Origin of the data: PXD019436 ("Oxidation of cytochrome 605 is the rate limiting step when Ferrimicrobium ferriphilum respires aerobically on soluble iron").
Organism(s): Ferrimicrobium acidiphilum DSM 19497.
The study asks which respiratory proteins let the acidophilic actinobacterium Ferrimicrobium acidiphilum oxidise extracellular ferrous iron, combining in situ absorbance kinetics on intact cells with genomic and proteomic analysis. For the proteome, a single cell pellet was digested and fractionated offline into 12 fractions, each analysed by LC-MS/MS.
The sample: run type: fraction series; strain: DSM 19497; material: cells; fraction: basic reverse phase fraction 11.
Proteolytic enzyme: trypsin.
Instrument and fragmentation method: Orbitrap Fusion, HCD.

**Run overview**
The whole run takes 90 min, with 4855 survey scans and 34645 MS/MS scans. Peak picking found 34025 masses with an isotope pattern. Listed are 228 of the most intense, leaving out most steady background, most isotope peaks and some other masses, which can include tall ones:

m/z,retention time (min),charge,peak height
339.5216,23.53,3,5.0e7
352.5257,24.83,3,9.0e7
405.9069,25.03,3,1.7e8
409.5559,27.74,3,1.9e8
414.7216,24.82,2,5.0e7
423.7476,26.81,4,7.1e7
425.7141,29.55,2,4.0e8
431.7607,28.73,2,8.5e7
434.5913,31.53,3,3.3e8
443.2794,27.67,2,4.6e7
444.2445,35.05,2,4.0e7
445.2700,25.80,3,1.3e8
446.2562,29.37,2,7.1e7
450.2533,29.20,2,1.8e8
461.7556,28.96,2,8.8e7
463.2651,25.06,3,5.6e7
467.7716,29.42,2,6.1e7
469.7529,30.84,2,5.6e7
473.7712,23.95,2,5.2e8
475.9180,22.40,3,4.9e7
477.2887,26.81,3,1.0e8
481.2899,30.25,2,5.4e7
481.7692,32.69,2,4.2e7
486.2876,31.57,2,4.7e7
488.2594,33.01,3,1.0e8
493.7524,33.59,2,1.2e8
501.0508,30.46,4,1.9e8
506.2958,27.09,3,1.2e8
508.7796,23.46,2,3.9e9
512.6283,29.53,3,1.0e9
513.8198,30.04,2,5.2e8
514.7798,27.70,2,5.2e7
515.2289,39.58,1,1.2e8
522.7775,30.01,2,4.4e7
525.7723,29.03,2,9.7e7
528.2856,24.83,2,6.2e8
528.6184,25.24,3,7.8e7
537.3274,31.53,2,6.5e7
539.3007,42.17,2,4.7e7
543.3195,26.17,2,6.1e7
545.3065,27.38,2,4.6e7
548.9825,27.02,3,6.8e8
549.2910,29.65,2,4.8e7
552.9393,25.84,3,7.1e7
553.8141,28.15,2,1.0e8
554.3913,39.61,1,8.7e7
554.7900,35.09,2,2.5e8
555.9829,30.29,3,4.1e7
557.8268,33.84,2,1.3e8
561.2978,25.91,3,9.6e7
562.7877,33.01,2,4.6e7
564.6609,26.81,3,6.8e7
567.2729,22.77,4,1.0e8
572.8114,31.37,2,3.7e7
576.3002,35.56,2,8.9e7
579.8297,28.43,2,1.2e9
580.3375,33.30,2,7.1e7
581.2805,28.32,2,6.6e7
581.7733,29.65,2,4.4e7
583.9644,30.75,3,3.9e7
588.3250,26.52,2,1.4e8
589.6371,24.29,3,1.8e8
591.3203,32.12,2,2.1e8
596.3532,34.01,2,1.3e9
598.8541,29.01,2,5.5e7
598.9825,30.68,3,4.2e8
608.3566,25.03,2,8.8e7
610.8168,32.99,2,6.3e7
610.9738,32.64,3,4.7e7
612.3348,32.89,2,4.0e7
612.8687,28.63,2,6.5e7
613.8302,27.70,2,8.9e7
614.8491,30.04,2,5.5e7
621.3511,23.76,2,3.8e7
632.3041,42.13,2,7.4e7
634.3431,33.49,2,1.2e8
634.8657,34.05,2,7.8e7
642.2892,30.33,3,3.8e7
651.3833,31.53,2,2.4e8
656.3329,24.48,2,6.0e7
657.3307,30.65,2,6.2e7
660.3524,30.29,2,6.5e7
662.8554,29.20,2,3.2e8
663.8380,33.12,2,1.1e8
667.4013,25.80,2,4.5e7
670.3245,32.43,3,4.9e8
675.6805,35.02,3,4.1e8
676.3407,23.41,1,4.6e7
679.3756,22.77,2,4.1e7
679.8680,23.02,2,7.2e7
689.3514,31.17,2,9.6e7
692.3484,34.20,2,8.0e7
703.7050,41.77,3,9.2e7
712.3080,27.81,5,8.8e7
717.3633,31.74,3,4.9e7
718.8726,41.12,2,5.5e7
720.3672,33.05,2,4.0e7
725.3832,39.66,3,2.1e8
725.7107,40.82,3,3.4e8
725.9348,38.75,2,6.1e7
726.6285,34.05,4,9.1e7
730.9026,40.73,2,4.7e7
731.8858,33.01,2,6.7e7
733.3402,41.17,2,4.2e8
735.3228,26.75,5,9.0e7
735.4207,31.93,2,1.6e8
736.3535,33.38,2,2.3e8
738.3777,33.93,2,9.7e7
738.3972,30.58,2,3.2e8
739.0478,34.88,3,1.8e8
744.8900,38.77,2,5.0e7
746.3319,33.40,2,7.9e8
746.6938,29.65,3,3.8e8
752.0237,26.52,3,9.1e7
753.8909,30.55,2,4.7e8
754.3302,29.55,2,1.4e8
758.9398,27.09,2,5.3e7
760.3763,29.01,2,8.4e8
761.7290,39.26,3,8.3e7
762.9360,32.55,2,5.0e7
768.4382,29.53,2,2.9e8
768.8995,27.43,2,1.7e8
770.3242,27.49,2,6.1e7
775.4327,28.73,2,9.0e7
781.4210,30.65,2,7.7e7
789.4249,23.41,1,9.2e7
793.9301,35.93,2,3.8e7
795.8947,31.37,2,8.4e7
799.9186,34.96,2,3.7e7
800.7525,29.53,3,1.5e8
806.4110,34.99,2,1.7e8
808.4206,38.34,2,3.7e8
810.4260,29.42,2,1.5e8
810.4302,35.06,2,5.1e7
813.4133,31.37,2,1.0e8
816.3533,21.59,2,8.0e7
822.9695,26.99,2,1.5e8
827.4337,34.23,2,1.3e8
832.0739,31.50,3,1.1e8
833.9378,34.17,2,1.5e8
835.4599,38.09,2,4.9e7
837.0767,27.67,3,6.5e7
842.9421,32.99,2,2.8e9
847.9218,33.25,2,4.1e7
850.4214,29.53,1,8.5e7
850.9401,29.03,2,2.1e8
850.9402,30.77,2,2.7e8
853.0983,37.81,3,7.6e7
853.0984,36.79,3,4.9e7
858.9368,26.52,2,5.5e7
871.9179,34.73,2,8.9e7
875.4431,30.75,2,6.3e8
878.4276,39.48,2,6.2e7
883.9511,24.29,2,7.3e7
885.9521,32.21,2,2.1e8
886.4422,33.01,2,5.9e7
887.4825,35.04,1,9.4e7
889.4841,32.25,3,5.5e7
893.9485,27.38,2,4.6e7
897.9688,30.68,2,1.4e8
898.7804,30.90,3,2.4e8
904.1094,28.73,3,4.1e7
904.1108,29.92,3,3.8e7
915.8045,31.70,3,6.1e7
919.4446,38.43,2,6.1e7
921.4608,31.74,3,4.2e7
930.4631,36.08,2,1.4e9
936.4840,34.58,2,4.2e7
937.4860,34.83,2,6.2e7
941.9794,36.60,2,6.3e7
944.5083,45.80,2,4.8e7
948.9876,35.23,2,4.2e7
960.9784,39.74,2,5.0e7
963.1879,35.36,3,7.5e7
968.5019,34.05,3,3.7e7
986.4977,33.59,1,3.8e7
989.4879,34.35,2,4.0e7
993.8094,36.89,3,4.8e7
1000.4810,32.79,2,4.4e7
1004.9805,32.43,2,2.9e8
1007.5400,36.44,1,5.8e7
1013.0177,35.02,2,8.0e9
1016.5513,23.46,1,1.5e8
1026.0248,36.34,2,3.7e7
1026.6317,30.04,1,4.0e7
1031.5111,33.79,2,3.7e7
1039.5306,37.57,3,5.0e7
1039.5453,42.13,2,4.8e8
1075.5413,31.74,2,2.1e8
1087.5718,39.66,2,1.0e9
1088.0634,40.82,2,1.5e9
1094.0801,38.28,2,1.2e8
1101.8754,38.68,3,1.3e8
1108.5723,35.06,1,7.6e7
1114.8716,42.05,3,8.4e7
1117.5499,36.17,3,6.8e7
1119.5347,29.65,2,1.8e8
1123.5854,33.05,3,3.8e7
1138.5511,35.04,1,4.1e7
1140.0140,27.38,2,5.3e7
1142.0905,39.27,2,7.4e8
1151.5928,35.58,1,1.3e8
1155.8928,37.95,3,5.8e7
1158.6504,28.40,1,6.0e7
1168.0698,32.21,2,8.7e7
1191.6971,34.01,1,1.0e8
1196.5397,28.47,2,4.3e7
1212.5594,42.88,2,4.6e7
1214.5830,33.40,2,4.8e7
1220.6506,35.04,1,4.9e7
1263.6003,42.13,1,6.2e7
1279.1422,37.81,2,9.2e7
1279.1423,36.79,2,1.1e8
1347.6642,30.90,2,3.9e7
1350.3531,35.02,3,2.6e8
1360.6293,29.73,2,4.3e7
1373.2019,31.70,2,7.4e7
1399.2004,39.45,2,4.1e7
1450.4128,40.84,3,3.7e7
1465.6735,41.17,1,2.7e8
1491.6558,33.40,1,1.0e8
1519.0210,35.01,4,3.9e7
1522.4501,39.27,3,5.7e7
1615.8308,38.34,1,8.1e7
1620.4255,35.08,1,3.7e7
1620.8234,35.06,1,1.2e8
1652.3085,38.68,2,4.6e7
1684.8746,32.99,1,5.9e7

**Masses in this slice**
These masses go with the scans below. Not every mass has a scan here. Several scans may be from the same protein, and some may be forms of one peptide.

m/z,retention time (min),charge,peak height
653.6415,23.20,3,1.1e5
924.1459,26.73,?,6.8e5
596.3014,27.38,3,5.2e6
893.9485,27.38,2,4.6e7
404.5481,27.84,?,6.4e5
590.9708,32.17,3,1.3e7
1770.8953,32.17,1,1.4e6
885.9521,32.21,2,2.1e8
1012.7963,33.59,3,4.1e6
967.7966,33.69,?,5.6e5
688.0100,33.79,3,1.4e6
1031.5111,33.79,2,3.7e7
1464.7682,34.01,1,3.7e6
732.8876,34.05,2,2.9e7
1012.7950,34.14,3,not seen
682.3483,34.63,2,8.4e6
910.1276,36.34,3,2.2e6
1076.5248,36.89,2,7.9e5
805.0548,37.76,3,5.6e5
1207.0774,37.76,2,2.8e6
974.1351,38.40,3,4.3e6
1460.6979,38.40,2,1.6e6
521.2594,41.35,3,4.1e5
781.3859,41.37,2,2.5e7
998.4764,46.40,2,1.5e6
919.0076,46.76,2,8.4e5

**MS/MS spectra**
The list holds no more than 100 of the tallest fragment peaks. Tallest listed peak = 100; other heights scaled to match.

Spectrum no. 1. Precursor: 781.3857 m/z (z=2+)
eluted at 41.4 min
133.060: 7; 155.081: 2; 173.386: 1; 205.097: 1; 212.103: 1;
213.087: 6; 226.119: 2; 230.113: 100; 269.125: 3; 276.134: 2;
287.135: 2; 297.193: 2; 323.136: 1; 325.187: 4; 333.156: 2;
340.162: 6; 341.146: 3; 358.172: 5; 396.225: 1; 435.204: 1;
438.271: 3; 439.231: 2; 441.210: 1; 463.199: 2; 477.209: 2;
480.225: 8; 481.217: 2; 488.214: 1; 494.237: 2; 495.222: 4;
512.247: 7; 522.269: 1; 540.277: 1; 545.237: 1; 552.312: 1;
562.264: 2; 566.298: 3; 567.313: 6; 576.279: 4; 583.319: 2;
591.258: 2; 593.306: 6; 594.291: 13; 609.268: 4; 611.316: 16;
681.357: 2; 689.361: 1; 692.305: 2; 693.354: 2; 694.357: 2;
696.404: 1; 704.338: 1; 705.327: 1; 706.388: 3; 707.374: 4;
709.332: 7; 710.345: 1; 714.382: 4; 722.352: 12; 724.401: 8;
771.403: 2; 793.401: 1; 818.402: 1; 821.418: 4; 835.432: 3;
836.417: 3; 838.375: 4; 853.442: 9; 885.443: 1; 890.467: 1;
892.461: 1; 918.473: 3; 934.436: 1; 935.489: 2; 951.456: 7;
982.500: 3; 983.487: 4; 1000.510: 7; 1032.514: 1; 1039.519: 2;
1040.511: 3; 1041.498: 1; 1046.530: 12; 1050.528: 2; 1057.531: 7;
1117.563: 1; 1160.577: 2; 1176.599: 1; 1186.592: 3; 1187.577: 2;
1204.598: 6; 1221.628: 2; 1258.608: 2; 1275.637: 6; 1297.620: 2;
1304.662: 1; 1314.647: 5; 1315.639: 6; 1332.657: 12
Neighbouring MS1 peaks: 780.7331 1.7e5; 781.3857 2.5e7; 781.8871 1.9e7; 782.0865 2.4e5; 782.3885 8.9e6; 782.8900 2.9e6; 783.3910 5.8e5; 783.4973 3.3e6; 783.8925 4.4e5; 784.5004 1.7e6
Suggested sequence: ATNPGAVLEFGFQPN
Estimated confidence: very high
From: Leucine-specific-binding protein (livK, A0A0D8FQH3)
Ions assigned: 230.113 -> y2; 611.316 -> b7; 594.291 -> b7-NH3; 1332.657 -> b13; 853.442 -> b9; 480.225 -> internal-FGFQ; 724.401 -> b8; 1057.531 -> b11; 709.332 -> y6; 1000.510 -> b10; 951.456 -> y8; 133.060 -> y1; 512.247 -> b6; 1204.598 -> b12; 213.087 -> y2-NH3; 1315.639 -> b13-NH3; 593.306 -> b7-H2O; 567.313 -> internal-PGAVLE; 1275.637 -> y12; 340.162 -> y3-H2O; 358.172 -> y3; 1314.647 -> b13-H2O; 495.222 -> b6-NH3; 325.187 -> internal-PGAV; 983.487 -> b10-NH3; 838.375 -> y7; 707.374 -> b8-NH3; 836.417 -> b9-NH3; 438.271 -> internal-PGAVL; 341.146 -> y3-NH3; 269.125 -> b3-H2O; 835.432 -> b9-H2O; 1186.592 -> b12-H2O; 982.500 -> b10-H2O; 1040.511 -> b11-NH3; 706.388 -> b8-H2O; 333.156 -> internal-GFQ; 1187.577 -> b12-NH3; 692.305 -> y6-NH3; 562.264 -> y5; 583.319 -> a7; 494.237 -> b6-H2O; 1160.577 -> y11-H2O; 276.134 -> internal-FQ; 1039.519 -> b11-H2O; 287.135 -> b3; 226.119 -> internal-QP; 1050.528 -> y9; 1258.608 -> y12-NH3; 155.081 -> b2-H2O; 441.210 -> b5; 696.404 -> a8; 934.436 -> y8-NH3; 545.237 -> y5-NH3; 205.097 -> internal-FG; 212.103 -> y2-H2O; 1032.514 -> y9-H2O; 1176.599 -> a12; 1304.662 -> a13; 488.214 -> y4-NH3

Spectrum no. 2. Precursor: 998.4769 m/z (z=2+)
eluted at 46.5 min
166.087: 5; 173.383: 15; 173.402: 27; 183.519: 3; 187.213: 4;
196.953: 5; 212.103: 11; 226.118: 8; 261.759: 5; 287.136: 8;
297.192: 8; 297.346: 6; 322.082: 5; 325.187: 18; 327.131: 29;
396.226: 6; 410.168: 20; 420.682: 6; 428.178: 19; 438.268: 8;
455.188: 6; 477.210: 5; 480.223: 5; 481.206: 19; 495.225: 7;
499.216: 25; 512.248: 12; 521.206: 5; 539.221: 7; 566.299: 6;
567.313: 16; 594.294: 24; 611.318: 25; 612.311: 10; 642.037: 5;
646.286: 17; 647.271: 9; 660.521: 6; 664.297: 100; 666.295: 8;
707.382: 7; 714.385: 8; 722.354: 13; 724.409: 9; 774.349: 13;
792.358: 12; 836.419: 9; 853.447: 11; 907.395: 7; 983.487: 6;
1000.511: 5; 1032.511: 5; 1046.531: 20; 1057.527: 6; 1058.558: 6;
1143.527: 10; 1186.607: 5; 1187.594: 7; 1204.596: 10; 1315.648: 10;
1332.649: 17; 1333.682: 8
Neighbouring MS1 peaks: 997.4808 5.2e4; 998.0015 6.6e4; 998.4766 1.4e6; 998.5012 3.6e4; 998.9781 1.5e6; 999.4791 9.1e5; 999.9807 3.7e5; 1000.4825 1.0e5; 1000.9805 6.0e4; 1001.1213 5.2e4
Compared with scan 1, the neutral mass is about 434.18 Da heavier. The peaks in common include scan 1's b6, b7, b8, b9, b10, b11, b12 and b13. Shifted by that mass: scan 1's y2 to 664.297 (y6 here), y3 to 792.358 (y7 here), y6 to 1143.527 (y10 here).
Suggested sequence: ATNPGAVLEFGFQPNDTAF
Estimated confidence: very high
From: Leucine-specific-binding protein (livK, A0A0D8FQH3)
Ions assigned: 664.297 -> y6; 327.131 -> internal-PND; 611.318 -> b7; 499.216 -> internal-PNDTA; 594.294 -> b7-NH3; 428.178 -> internal-PNDT; 325.187 -> internal-PGAV; 1332.649 -> b13; 646.286 -> y6-H2O; 567.313 -> internal-PGAVLE; 774.349 -> y7-H2O; 792.358 -> y7; 512.248 -> b6; 212.103 -> internal-NP; 853.447 -> b9; 1204.596 -> b12; 1315.648 -> b13-NH3; 1143.527 -> y10; 724.409 -> b8; 647.271 -> y6-NH3; 836.419 -> b9-NH3; 226.118 -> internal-QP; 287.136 -> b3; 495.225 -> b6-NH3; 707.382 -> b8-NH3; 1187.594 -> b12-NH3; 983.487 -> b10-NH3; 1057.527 -> b11; 455.188 -> internal-QPND; 1000.511 -> b10; 480.223 -> internal-FGFQ; 1186.607 -> b12-H2O; 166.087 -> y1

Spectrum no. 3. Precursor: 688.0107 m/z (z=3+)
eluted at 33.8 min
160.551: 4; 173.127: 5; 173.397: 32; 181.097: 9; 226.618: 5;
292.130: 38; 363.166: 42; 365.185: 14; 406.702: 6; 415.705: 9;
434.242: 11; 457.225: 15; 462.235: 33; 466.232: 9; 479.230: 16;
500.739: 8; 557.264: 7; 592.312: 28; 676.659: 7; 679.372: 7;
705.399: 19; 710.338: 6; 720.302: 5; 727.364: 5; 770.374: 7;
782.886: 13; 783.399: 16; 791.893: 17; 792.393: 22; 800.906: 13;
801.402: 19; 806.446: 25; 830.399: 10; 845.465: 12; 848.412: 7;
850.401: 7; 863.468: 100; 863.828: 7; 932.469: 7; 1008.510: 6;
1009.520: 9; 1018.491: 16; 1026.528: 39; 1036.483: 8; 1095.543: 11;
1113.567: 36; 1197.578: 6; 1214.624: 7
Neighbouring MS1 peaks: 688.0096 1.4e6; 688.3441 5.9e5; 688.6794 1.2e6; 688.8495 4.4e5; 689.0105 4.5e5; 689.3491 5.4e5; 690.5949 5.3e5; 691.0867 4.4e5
Suggested sequence: YQAVPTSTTSYGTIINSMK
Estimated confidence: very high
From: Leucine-specific-binding protein (livK, A0A0D8FQH3)
Ions assigned: 863.468 -> y8; 363.166 -> b3; 1026.528 -> y9; 292.130 -> b2; 1113.567 -> y10; 462.235 -> b4; 592.312 -> y5; 806.446 -> y7; 792.393 -> y15-NH3++; 801.402 -> y15++ isotope; 705.399 -> y6; 791.893 -> y15-H2O++; 1018.491 -> b10-H2O; 479.230 -> y4; 365.185 -> y3; 800.906 -> y15++; 845.465 -> y8-H2O; 1095.543 -> y10-H2O; 434.242 -> a4; 830.399 -> b8-H2O; 1036.483 -> b10; 1214.624 -> y11; 848.412 -> b8; 1008.510 -> y9-H2O; 1197.578 -> y11-NH3

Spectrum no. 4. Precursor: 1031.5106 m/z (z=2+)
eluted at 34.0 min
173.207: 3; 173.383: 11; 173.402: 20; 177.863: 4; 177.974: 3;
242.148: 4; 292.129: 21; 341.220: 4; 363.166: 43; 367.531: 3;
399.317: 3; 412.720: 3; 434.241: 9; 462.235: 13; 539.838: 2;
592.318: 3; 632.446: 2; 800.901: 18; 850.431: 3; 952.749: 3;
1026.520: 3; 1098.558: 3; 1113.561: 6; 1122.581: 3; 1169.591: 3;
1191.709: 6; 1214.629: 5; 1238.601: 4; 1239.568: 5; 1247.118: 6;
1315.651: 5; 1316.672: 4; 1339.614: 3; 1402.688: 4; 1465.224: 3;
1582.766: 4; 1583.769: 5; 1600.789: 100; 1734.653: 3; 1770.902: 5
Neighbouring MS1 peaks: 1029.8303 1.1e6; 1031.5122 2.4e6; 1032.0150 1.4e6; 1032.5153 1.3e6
The same neutral mass as scan 3, at another charge and at about the same time. Recurring here: scan 3's b2, b3, b4, y5, y9, y10 and y15++.
Suggested sequence: YQAVPTSTTSYGTIINSMK
Estimated confidence: very high
From: Leucine-specific-binding protein (livK, A0A0D8FQH3)
Ions assigned: 1600.789 -> y15; 363.166 -> b3; 292.129 -> b2; 800.901 -> y15++; 462.235 -> b4; 434.241 -> a4; 1113.561 -> y10; 1315.651 -> y12; 1583.769 -> y15-H2O isotope; 1770.902 -> y17; 1239.568 -> b12-NH3; 1402.688 -> y13; 1582.766 -> y15-H2O; 341.220 -> internal-IIN; 850.431 -> y16++; 592.318 -> y5; 1026.520 -> y9; 1339.614 -> b13-H2O

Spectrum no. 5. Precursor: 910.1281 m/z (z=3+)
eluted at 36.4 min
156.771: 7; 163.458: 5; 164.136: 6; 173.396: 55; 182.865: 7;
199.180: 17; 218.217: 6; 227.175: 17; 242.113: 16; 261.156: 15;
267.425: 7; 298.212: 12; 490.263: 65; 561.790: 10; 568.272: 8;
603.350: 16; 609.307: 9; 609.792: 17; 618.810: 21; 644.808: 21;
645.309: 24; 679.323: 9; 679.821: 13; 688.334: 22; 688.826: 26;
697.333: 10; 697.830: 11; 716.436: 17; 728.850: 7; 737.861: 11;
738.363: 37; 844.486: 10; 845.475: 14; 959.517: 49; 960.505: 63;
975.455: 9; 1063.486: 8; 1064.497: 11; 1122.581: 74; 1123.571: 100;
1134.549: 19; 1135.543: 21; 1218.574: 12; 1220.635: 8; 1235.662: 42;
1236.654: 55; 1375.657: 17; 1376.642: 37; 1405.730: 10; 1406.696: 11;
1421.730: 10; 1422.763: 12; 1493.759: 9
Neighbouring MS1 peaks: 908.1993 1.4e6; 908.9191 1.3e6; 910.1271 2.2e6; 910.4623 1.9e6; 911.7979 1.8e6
Suggested sequence: LIAYNDQ(deam)SSAATASVLYNQ(deam)LITQNK
Estimated confidence: very low
Other possibilities: LIAYN(deam)DQSSAATASVLYNQ(deam)LITQNK, very low; LIAYNDQSSAATASVLYN(deam)Q(deam)LITQNK, very low
Same sequence; the site is what is uncertain.
From: Leucine-specific-binding protein (livK, A0A0D8FQH3)
Ions assigned for the first candidate: 1122.581 -> y9; 490.263 -> y4; 959.517 -> y8; 1235.662 -> y10; 1376.642 -> b14-H2O; 1135.543 -> b11; 1134.549 -> y21++; 227.175 -> b2; 199.180 -> a2; 716.436 -> y6; 603.350 -> y5; 261.156 -> y2; 845.475 -> y7; 1218.574 -> b12-H2O; 298.212 -> b3; 1064.497 -> b10; 561.790 -> y9++; 975.455 -> b9-H2O

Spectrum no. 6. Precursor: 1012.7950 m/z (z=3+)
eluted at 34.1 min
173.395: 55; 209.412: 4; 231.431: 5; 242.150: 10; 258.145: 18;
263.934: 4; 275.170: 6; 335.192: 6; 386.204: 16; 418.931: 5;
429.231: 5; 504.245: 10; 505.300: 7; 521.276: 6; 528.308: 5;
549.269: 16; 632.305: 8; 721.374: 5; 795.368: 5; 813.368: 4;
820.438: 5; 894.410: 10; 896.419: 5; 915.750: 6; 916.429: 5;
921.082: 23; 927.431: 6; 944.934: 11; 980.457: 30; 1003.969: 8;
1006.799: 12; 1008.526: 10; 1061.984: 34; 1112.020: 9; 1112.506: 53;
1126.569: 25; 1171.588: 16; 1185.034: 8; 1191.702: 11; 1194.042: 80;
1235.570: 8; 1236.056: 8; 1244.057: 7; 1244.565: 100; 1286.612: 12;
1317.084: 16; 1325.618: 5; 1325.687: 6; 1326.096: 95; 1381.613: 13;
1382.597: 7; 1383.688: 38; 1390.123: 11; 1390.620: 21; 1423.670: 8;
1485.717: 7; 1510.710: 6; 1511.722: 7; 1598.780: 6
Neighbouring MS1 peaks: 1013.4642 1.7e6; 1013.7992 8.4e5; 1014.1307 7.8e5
Suggested sequence: SGLQYTYTYATNYSHN(deam)YTSVSEGLTSK
Estimated confidence: very high
From: Leucine-specific-binding protein (livK, A0A0D8FQH3)
Ions assigned: 1244.565 -> y22++; 1326.096 -> y23++; 1194.042 -> y21++; 1112.506 -> y20++; 1061.984 -> y19++; 980.457 -> y18++; 1390.620 -> y24++ isotope; 258.145 -> b3; 386.204 -> b4; 1317.084 -> y23-H2O++; 1171.588 -> y11; 549.269 -> b5; 1381.613 -> y24-NH3++; 1006.799 -> p-H2O+++; 1286.612 -> y12; 944.934 -> y17++; 1390.123 -> y24++; 242.150 -> internal-LQ; 1008.526 -> y10; 894.410 -> y16++; 1236.056 -> y22-NH3++; 632.305 -> b6-H2O; 1235.570 -> y22-H2O++; 1185.034 -> y21-H2O++; 1423.670 -> y13; 505.300 -> y5; 1511.722 -> y14 isotope; 521.276 -> a5; 1510.710 -> y14; 335.192 -> y3; 896.419 -> b8-H2O; 721.374 -> y7; 795.368 -> b7-H2O; 820.438 -> y8

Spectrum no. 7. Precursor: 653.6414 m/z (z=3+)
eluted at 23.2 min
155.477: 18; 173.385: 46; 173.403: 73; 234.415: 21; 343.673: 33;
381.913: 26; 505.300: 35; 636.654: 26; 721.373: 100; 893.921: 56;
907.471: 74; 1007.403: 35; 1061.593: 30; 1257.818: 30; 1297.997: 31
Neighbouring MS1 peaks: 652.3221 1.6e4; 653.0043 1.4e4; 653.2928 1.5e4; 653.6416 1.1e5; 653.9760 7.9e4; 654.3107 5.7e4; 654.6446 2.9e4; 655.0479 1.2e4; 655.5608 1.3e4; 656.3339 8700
Suggested sequence: ATNYSHNYTSVSEGLTSK
Estimated confidence: low
From: Leucine-specific-binding protein (livK, A0A0D8FQH3), if the peptide is right
Ions assigned: 721.373 -> y7; 907.471 -> y9; 893.921 -> y16++; 505.300 -> y5

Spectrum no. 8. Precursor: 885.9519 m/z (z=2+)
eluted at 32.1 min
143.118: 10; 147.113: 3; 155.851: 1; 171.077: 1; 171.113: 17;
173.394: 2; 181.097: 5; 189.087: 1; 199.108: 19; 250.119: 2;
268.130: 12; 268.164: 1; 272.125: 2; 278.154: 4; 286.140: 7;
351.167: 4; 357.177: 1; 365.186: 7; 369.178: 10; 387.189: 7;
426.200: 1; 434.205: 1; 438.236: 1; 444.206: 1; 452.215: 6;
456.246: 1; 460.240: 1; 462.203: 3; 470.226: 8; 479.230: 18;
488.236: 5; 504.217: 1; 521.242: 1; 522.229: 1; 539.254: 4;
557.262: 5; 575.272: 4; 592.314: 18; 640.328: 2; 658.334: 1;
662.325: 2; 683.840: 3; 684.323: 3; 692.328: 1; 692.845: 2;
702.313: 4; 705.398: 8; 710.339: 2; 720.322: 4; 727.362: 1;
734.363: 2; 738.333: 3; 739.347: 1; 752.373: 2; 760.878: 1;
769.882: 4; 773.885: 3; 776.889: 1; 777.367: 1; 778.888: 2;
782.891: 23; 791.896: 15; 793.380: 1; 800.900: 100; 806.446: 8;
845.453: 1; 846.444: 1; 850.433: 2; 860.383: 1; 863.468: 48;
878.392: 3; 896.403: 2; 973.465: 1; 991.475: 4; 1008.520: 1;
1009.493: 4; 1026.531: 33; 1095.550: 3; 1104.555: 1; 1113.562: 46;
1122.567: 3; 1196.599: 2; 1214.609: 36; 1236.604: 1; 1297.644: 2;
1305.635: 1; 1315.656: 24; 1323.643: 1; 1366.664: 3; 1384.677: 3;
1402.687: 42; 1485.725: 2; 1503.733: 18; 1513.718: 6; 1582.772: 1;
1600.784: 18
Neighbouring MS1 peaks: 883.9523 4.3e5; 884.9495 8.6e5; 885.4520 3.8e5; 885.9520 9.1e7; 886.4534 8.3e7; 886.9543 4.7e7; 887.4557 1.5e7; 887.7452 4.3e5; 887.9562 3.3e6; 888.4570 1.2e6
Compared with scan 4, the neutral mass is about 291.12 Da lighter. The peaks in common include scan 4's y5, y9, y10, y12, y13, y15, y15++ and y16++. Moved by the same mass: scan 4's b4 to 171.113 (b2 here).
Suggested sequence: AVPTSTTSYGTIINSMK
Estimated confidence: very high
From: Leucine-specific-binding protein (livK, A0A0D8FQH3)
Ions assigned: 800.900 -> y15++; 863.468 -> y8; 1113.562 -> y10; 1402.687 -> y13; 1214.609 -> y11; 1026.531 -> y9; 1315.656 -> y12; 199.108 -> internal-PT; 479.230 -> y4; 592.314 -> y5; 1503.733 -> y14; 1600.784 -> y15; 171.113 -> b2; 791.896 -> y15-H2O++; 268.130 -> internal-PTS-H2O; 143.118 -> a2; 806.446 -> y7; 705.398 -> y6; 365.186 -> y3; 286.140 -> internal-PTS; 387.189 -> internal-PTST; 488.236 -> internal-PTSTT; 181.097 -> internal-PT-H2O; 278.154 -> y2; 1384.677 -> y13-H2O; 147.113 -> y1; 462.203 -> y4-NH3; 1095.550 -> y10-H2O; 1196.599 -> y11-H2O; 1485.725 -> y14-H2O; 640.328 -> b7-H2O; 850.433 -> y16++; 752.373 -> y14++; 1297.644 -> y12-H2O; 692.845 -> y13-H2O++; 845.453 -> y8-H2O; 1582.772 -> y15-H2O; 846.444 -> y8-NH3; 1008.520 -> y9-H2O; 171.077 -> internal-TS-H2O; 456.246 -> b5; 438.236 -> b5-H2O; 727.362 -> b8-H2O; 189.087 -> internal-TS; 268.164 -> b3

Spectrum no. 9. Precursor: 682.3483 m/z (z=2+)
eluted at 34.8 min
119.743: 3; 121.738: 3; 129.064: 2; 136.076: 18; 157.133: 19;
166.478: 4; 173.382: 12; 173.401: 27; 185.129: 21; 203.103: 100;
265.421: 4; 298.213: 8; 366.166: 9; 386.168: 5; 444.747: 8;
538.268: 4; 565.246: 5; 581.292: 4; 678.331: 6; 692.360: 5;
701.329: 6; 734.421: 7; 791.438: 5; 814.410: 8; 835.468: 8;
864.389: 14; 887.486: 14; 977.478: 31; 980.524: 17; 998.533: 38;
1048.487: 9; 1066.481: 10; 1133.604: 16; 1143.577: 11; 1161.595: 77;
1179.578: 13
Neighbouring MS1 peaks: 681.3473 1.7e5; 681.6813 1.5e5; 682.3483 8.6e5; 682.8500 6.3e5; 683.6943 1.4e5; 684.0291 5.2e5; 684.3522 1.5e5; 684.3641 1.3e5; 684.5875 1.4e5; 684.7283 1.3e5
Suggested sequence: ALLADIHTYYPS
Estimated confidence: very high
From: Leucine-specific-binding protein (livK, A0A0D8FQH3)
Ions assigned: 203.103 -> y2; 1161.595 -> b10; 998.533 -> b9; 185.129 -> b2; 157.133 -> a2; 136.076 -> imm(Y); 980.524 -> b9-H2O; 1133.604 -> a10; 1179.578 -> y10; 1143.577 -> b10-H2O; 1066.481 -> y9; 366.166 -> y3; 298.213 -> b3; 835.468 -> b8; 734.421 -> b7

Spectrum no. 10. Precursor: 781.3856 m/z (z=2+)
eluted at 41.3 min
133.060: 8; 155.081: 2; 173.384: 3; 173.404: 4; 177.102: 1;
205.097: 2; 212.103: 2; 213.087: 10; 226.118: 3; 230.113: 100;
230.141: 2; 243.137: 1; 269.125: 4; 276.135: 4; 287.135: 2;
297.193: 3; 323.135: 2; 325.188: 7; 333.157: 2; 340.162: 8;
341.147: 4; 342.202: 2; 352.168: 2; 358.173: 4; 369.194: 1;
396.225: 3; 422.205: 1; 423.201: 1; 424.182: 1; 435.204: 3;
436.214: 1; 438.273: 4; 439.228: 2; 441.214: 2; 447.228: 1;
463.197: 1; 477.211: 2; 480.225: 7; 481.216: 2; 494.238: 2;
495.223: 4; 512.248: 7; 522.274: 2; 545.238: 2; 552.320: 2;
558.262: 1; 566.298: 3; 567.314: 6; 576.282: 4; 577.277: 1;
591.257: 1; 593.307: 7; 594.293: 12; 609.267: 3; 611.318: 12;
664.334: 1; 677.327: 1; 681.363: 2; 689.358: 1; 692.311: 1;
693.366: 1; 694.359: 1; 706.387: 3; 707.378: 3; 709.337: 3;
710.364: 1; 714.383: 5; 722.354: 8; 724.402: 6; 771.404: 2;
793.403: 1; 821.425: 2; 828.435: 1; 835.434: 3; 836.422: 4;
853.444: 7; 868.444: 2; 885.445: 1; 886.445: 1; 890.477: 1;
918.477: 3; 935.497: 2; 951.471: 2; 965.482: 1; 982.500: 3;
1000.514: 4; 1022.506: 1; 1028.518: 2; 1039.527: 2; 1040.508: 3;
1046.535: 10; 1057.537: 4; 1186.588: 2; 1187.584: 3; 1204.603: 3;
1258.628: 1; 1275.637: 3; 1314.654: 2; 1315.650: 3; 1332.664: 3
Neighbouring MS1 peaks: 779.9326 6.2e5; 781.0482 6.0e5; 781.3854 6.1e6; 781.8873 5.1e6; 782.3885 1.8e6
The same precursor as scan 1 and at about the same time. Shared peaks include that scan's b12, b13, y1, y2, y3, y6, y8 and y12.
Suggested sequence: ATNPGAVLEFGFQPN
Estimated confidence: very high
From: Leucine-specific-binding protein (livK, A0A0D8FQH3)
Ions assigned: 230.113 -> y2; 611.318 -> b7; 594.293 -> b7-NH3; 213.087 -> y2-NH3; 133.060 -> y1; 340.162 -> y3-H2O; 480.225 -> internal-FGFQ; 853.444 -> b9; 593.307 -> b7-H2O; 512.248 -> b6; 325.188 -> internal-PGAV; 567.314 -> internal-PGAVLE; 724.402 -> b8; 358.173 -> y3; 1057.537 -> b11; 438.273 -> internal-PGAVL; 1000.514 -> b10; 495.223 -> b6-NH3; 341.147 -> y3-NH3; 269.125 -> b3-H2O; 836.422 -> b9-NH3; 276.135 -> internal-FQ; 1315.650 -> b13-NH3; 1332.664 -> b13; 709.337 -> y6; 835.434 -> b9-H2O; 1204.603 -> b12; 226.118 -> internal-QP; 706.387 -> b8-H2O; 1275.637 -> y12; 707.378 -> b8-NH3; 1187.584 -> b12-NH3; 982.500 -> b10-H2O; 1040.508 -> b11-NH3; 155.081 -> b2-H2O; 333.157 -> internal-GFQ; 951.471 -> y8; 1039.527 -> b11-H2O; 494.238 -> b6-H2O; 352.168 -> internal-FGF; 212.103 -> y2-H2O; 1186.588 -> b12-H2O; 287.135 -> b3; 342.202 -> internal-VLE; 1314.654 -> b13-H2O; 545.238 -> y5-NH3; 441.214 -> b5; 205.097 -> internal-FG; 692.311 -> y6-NH3; 424.182 -> b5-NH3; 423.201 -> b5-H2O; 243.137 -> internal-LE; 177.102 -> internal-FG-CO; 447.228 -> internal-LEFG; 1258.628 -> y12-NH3

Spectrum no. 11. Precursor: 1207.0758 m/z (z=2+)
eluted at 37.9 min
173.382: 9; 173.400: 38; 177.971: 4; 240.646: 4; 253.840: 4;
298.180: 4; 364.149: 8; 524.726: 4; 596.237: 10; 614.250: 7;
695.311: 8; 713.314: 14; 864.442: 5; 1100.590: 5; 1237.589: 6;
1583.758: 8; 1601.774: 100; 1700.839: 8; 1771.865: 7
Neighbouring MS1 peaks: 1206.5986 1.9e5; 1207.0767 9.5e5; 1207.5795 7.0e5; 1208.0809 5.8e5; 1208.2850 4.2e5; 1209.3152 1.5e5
Suggested sequence: VSYYQ(deam)AVPTSTTSYGTIIN(deam)SMK
Estimated confidence: low
From: Leucine-specific-binding protein (livK, A0A0D8FQH3), if the peptide is right
Ions assigned: 1601.774 -> y15; 713.314 -> b6; 364.149 -> internal-YQ(deam)A; 1700.839 -> y16; 1583.758 -> y15-H2O; 1771.865 -> y17; 864.442 -> y8

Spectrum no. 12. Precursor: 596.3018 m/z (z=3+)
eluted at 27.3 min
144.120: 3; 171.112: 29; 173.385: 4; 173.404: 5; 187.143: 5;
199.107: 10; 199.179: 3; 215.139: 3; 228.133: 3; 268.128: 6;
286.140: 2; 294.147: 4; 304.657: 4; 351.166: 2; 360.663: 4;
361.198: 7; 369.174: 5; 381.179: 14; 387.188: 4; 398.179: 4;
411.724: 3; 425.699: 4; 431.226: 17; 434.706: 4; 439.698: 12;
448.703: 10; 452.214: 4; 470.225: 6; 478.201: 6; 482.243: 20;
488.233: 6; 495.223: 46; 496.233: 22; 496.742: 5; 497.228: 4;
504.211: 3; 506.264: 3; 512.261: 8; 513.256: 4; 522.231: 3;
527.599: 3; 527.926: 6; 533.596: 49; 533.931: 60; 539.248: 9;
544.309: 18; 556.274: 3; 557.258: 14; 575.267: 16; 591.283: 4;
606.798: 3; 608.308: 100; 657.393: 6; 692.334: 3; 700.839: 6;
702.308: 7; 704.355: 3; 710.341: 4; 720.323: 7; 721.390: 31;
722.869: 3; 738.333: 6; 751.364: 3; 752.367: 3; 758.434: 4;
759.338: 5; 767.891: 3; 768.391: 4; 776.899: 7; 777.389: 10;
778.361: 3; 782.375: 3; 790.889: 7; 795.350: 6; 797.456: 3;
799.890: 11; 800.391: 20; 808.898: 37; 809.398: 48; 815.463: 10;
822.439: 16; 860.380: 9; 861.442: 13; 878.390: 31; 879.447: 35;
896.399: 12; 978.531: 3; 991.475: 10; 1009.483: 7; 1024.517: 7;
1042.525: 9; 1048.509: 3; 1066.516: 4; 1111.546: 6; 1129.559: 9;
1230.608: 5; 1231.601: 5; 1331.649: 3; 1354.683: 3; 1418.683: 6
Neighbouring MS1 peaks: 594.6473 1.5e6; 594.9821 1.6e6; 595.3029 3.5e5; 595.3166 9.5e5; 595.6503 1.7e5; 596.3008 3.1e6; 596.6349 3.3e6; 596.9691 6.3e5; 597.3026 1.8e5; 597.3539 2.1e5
Against scan 8, the neutral mass is about 15.99 Da heavier. The peaks in common include scan 8's b2. Moved by the same mass: that scan's y2 to 294.147, y3 to 381.179, y4 to 495.223, y5 to 608.308, y6 to 721.390.
Suggested sequence: AVPTSTTSYGTIINSM(ox)K
Estimated confidence: very high
From: Leucine-specific-binding protein (livK, A0A0D8FQH3)
Ions assigned: 608.308 -> y5; 809.398 -> y15++ isotope; 495.223 -> y4; 808.898 -> y15++; 721.390 -> y6; 171.112 -> b2; 800.391 -> y15-NH3++; 544.309 -> y5-CH4SO; 431.226 -> y8-H2O++; 822.439 -> y7; 575.267 -> internal-PTSTTS; 381.179 -> y3; 861.442 -> y8-H2O; 799.890 -> y15-H2O++; 199.107 -> internal-PT; 815.463 -> y8-CH4SO; 1129.559 -> y10; 1042.525 -> y9; 361.198 -> y6++; 776.899 -> y15-CH4SO++; 1024.517 -> y9-H2O; 657.393 -> y6-CH4SO; 1111.546 -> y10-H2O; 488.233 -> internal-PTSTT; 478.201 -> y4-NH3; 1418.683 -> y13; 700.839 -> y13-H2O++; 268.128 -> internal-PTS-H2O; 1231.601 -> y11 isotope; 187.143 -> internal-TI-CO; 1230.608 -> y11; 294.147 -> y2; 513.256 -> y9-NH3++; 591.283 -> y5-NH3; 387.188 -> internal-PTST; 304.657 -> y5++; 1066.516 -> b11; 606.798 -> y11-H2O++; 1331.649 -> y12; 215.139 -> internal-TI; 411.724 -> y7++; 556.274 -> y10-H2O++; 1354.683 -> y13-CH4SO; 751.364 -> y14-H2O++; 228.133 -> internal-IN; 978.531 -> y9-CH4SO; 286.140 -> internal-PTS

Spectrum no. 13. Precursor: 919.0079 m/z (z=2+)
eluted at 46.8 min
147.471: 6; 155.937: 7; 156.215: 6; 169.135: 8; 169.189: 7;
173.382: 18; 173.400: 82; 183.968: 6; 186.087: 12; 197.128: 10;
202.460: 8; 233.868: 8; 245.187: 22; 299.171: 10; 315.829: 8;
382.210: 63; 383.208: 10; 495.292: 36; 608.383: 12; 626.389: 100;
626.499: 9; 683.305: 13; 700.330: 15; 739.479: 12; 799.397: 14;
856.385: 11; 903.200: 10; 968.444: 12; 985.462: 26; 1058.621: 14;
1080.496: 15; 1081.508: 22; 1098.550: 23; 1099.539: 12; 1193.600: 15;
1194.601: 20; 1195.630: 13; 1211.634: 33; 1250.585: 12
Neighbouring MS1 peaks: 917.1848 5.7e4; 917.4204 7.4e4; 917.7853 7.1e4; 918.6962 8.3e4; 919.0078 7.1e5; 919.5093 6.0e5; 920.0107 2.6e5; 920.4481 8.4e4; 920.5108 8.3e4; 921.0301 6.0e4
Suggested sequence: INSEGAQVGELLPVGQIL
Estimated confidence: high
From: Leucine-specific-binding protein (livK, A0A0D8FQH3)
Ions assigned: 626.389 -> y6; 382.210 -> internal-PVGQ; 495.292 -> internal-PVGQI; 1211.634 -> b12; 985.462 -> b10; 1098.550 -> b11; 245.187 -> y2; 1194.601 -> b12-NH3; 700.330 -> b7; 799.397 -> b8; 683.305 -> b7-NH3; 186.087 -> internal-GQ; 968.444 -> b10-NH3; 739.479 -> y7; 197.128 -> internal-PV; 299.171 -> internal-AQV; 169.135 -> internal-PV-CO

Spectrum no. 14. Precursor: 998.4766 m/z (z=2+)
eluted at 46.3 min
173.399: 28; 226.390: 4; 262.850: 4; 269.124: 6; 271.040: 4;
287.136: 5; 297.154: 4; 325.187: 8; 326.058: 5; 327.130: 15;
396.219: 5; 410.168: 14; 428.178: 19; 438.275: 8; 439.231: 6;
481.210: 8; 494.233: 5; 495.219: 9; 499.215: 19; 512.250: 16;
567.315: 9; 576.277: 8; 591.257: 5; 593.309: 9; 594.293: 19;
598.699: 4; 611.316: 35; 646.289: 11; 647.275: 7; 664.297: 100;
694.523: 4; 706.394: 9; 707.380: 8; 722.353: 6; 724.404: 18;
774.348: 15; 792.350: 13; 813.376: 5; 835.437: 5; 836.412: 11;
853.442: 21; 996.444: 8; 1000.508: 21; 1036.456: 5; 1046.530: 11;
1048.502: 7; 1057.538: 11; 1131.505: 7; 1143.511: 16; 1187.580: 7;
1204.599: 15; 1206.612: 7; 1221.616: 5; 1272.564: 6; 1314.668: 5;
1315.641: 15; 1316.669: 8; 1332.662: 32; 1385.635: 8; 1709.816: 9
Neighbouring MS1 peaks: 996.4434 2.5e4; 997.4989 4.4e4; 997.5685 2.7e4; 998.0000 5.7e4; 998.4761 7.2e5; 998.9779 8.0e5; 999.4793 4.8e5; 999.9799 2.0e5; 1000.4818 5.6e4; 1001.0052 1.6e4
Same precursor as scan 2 and at about the same time. The peaks in common include that scan's b9, b10, b11, b12, b13, y6, y7 and y10.
Suggested sequence: ATNPGAVLEFGFQPNDTAF
Estimated confidence: very high
From: Leucine-specific-binding protein (livK, A0A0D8FQH3)
Ions assigned: 664.297 -> y6; 611.316 -> b7; 1332.662 -> b13; 1000.508 -> b10; 853.442 -> b9; 499.215 -> internal-PNDTA; 428.178 -> internal-PNDT; 594.293 -> b7-NH3; 724.404 -> b8; 512.250 -> b6; 1143.511 -> y10; 1204.599 -> b12; 327.130 -> internal-PND; 774.348 -> y7-H2O; 1315.641 -> b13-NH3; 792.350 -> y7; 646.289 -> y6-H2O; 836.412 -> b9-NH3; 1057.538 -> b11; 567.315 -> internal-PGAVLE; 706.394 -> b8-H2O; 593.309 -> b7-H2O; 495.219 -> b6-NH3; 1709.816 -> y16; 438.275 -> internal-PGAVL; 996.444 -> y9; 1385.635 -> y12; 481.210 -> internal-EFGF; 707.380 -> b8-NH3; 325.187 -> internal-PGAV; 1187.580 -> b12-NH3; 647.275 -> y6-NH3; 269.124 -> b3-H2O; 1272.564 -> y11; 1314.668 -> b13-H2O; 494.233 -> b6-H2O; 835.437 -> b9-H2O; 287.136 -> b3

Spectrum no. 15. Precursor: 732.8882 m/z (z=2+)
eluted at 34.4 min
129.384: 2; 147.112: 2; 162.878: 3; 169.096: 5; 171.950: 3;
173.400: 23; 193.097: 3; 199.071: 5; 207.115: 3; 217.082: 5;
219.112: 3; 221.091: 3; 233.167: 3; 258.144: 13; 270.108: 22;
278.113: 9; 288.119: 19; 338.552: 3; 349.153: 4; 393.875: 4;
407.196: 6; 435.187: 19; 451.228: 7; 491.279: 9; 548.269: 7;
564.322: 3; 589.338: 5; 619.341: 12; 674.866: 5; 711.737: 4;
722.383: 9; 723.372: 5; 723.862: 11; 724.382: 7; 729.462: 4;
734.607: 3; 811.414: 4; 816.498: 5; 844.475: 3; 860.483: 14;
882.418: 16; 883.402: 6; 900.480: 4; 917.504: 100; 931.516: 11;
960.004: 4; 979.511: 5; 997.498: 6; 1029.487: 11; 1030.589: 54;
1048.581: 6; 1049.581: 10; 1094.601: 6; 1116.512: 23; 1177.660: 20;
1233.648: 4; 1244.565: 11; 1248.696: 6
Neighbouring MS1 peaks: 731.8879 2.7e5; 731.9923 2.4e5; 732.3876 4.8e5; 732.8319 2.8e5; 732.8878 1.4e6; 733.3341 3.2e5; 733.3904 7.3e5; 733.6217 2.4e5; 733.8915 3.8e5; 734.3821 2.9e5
Suggested sequence: DTAFLGQLQSSGIK
Estimated confidence: very high
From: Leucine-specific-binding protein (livK, A0A0D8FQH3)
Ions assigned: 917.504 -> y9; 1030.589 -> y10; 270.108 -> b3-H2O; 1177.660 -> y11; 435.187 -> b4; 288.119 -> b3; 860.483 -> y8; 258.144 -> internal-SGI; 619.341 -> y6; 491.279 -> y5; 548.269 -> b5; 724.382 -> p-NH3++; 1248.696 -> y12; 589.338 -> y11++; 199.071 -> b2-H2O; 217.082 -> b2; 900.480 -> y9-NH3; 219.112 -> internal-AF; 147.112 -> y1

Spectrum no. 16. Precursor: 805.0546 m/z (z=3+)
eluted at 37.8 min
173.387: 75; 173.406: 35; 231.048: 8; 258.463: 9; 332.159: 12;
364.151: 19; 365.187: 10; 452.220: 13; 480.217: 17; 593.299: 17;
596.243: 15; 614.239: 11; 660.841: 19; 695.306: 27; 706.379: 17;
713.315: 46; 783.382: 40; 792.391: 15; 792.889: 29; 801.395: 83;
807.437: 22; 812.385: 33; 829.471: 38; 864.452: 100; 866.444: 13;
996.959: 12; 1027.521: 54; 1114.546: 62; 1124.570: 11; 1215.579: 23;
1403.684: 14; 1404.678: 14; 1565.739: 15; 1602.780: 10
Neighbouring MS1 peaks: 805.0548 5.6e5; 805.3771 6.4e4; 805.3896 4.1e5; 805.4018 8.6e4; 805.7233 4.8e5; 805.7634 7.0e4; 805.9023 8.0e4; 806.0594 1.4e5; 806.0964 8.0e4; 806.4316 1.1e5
Suggested sequence: VSYYQ(deam)AVPTSTTSYGTIIN(deam)SMK
Estimated confidence: high
From: Leucine-specific-binding protein (livK, A0A0D8FQH3)
Ions assigned: 864.452 -> y8; 801.395 -> y15++; 1114.546 -> y10; 1027.521 -> y9; 713.315 -> b6; 812.385 -> b7; 792.889 -> y15-NH3++; 695.306 -> b6-H2O; 1215.579 -> y11; 807.437 -> y7; 364.151 -> internal-YQ(deam)A; 593.299 -> y5; 706.379 -> y6; 480.217 -> y4; 792.391 -> y15-H2O++; 1404.678 -> y13 isotope; 1403.684 -> y13; 332.159 -> b3-H2O; 365.187 -> y3

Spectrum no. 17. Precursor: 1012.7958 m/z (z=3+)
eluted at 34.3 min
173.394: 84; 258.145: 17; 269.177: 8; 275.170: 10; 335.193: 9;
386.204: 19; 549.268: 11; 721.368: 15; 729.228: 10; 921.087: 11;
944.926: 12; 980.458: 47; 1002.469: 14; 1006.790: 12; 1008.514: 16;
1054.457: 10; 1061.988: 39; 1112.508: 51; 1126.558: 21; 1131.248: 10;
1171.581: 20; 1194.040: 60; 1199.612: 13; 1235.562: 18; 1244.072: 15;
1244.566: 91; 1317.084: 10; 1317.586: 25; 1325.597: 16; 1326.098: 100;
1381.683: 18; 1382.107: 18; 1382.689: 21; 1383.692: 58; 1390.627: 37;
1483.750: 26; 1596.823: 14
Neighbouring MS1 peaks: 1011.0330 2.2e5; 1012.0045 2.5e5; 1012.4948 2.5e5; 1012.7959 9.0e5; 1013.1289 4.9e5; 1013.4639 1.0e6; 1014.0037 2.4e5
Suggested sequence: SGLQYTYTYATNYSHN(deam)YTSVSEGLTSK
Estimated confidence: low
Other possibilities: SGLQYTYTYATN(deam)YSHNYTSVSEGLTSK, low
Same sequence; the site is what is uncertain.
From: Leucine-specific-binding protein (livK, A0A0D8FQH3)
Ions assigned for the first candidate: 1326.098 -> y23++; 1244.566 -> y22++; 1194.040 -> y21++; 1112.508 -> y20++; 980.458 -> y18++; 1061.988 -> y19++; 1317.586 -> y23-NH3++; 1171.581 -> y11; 386.204 -> b4; 1235.562 -> y22-H2O++; 258.145 -> b3; 1008.514 -> y10; 721.368 -> y7; 1006.790 -> p-H2O+++; 944.926 -> y17++; 549.268 -> b5; 1317.084 -> y23-H2O++; 335.193 -> y3

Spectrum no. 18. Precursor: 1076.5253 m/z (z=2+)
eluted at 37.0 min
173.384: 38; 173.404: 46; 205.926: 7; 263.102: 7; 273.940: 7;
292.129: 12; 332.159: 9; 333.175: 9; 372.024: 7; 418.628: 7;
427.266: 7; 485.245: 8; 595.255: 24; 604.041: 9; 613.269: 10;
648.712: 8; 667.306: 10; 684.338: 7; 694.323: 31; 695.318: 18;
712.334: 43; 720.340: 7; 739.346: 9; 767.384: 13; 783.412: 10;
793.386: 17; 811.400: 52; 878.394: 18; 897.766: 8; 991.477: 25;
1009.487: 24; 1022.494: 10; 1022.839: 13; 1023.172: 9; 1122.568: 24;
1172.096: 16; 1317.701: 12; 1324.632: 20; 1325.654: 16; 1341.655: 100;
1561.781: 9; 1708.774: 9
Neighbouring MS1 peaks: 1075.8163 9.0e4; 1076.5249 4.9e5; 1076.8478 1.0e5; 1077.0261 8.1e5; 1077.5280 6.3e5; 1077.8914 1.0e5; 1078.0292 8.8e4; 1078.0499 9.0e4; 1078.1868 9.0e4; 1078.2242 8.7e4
Suggested sequence: VSYYQAVPTSTTSYGTIINS
Estimated confidence: high
From: Leucine-specific-binding protein (livK, A0A0D8FQH3)
Ions assigned: 1341.655 -> y13; 811.400 -> b7; 712.334 -> b6; 694.323 -> b6-H2O; 991.477 -> b9-H2O; 1009.487 -> b9; 1324.632 -> y13-NH3; 793.386 -> b7-H2O; 767.384 -> y7; 292.129 -> internal-YQ; 333.175 -> y3; 332.159 -> b3-H2O; 684.338 -> a6

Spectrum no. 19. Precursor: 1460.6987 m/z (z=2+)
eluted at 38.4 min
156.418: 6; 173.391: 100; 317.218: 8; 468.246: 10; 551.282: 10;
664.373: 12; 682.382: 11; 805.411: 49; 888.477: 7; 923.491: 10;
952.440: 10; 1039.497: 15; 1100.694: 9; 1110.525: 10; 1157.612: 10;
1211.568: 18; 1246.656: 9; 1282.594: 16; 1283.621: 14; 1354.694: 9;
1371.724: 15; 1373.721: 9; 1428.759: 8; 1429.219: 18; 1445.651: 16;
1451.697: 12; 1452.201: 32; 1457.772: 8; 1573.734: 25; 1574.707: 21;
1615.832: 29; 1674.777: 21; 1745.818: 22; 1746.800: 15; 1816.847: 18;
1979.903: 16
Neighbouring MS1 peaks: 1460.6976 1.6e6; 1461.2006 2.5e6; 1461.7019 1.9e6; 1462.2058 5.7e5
Suggested sequence: APADITIGTTYAATGAYATASM(ox)PEFDGLK
Estimated confidence: very high
From: Leucine-specific-binding protein (livK, A0A0D8FQH3)
Ions assigned: 805.411 -> y7; 1452.201 -> p-NH3++; 1573.734 -> y15; 1745.818 -> y17; 1674.777 -> y16; 1816.847 -> y18; 1211.568 -> y11; 1282.594 -> y12; 1445.651 -> y13; 1979.903 -> y19; 1039.497 -> y9; 1283.621 -> y25++; 1451.697 -> p-H2O++; 664.373 -> b7-H2O; 682.382 -> b7; 468.246 -> b5; 1110.525 -> y10; 923.491 -> b10-H2O; 952.440 -> y8; 551.282 -> b6-H2O; 1246.656 -> b13; 317.218 -> y3

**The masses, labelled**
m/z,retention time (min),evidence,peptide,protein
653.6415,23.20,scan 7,ATNYSHNYTSVSEGLTSK (uncertain),"livK, if the peptide is right"
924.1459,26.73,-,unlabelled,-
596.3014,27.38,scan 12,AVPTSTTSYGTIINSM(ox)K,livK
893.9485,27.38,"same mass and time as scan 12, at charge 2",AVPTSTTSYGTIINSM(ox)K,livK
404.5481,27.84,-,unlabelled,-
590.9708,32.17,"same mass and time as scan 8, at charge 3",AVPTSTTSYGTIINSMK,livK
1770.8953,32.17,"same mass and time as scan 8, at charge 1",AVPTSTTSYGTIINSMK,livK
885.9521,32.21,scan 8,AVPTSTTSYGTIINSMK,livK
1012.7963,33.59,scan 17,SGLQYTYTYATNYSHN(deam)YTSVSEGLTSK (site uncertain),livK
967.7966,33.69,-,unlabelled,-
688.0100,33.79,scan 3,YQAVPTSTTSYGTIINSMK,livK
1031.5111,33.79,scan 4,YQAVPTSTTSYGTIINSMK,livK
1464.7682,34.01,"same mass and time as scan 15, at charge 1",DTAFLGQLQSSGIK,livK
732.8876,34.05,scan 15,DTAFLGQLQSSGIK,livK
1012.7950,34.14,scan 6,SGLQYTYTYATNYSHN(deam)YTSVSEGLTSK,livK
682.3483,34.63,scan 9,ALLADIHTYYPS,livK
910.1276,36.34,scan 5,LIAYNDQ(deam)SSAATASVLYNQ(deam)LITQNK (site uncertain),livK
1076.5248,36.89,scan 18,VSYYQAVPTSTTSYGTIINS,livK
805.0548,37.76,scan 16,VSYYQ(deam)AVPTSTTSYGTIIN(deam)SMK,livK
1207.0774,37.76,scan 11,VSYYQ(deam)AVPTSTTSYGTIIN(deam)SMK (uncertain),"livK, if the peptide is right"
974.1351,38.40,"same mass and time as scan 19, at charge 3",APADITIGTTYAATGAYATASM(ox)PEFDGLK,livK
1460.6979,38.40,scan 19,APADITIGTTYAATGAYATASM(ox)PEFDGLK,livK
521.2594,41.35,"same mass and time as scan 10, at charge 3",ATNPGAVLEFGFQPN,livK
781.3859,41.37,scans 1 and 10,ATNPGAVLEFGFQPN,livK
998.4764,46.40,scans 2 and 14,ATNPGAVLEFGFQPNDTAF,livK
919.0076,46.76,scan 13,INSEGAQVGELLPVGQIL,livK

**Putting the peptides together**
- Scans 1, 2, 3, 4, 5, 6, 8, 9, 10, 12, 13, 14, 15, 16, 17, 18 and 19: 12 peptides of Leucine-specific-binding protein (livK, A0A0D8FQH3). These scans cover residues 39-67, 92-116, 216-266, 289-327 and 378-395 of its 421 residues. Scans 7 and 11 may belong here too.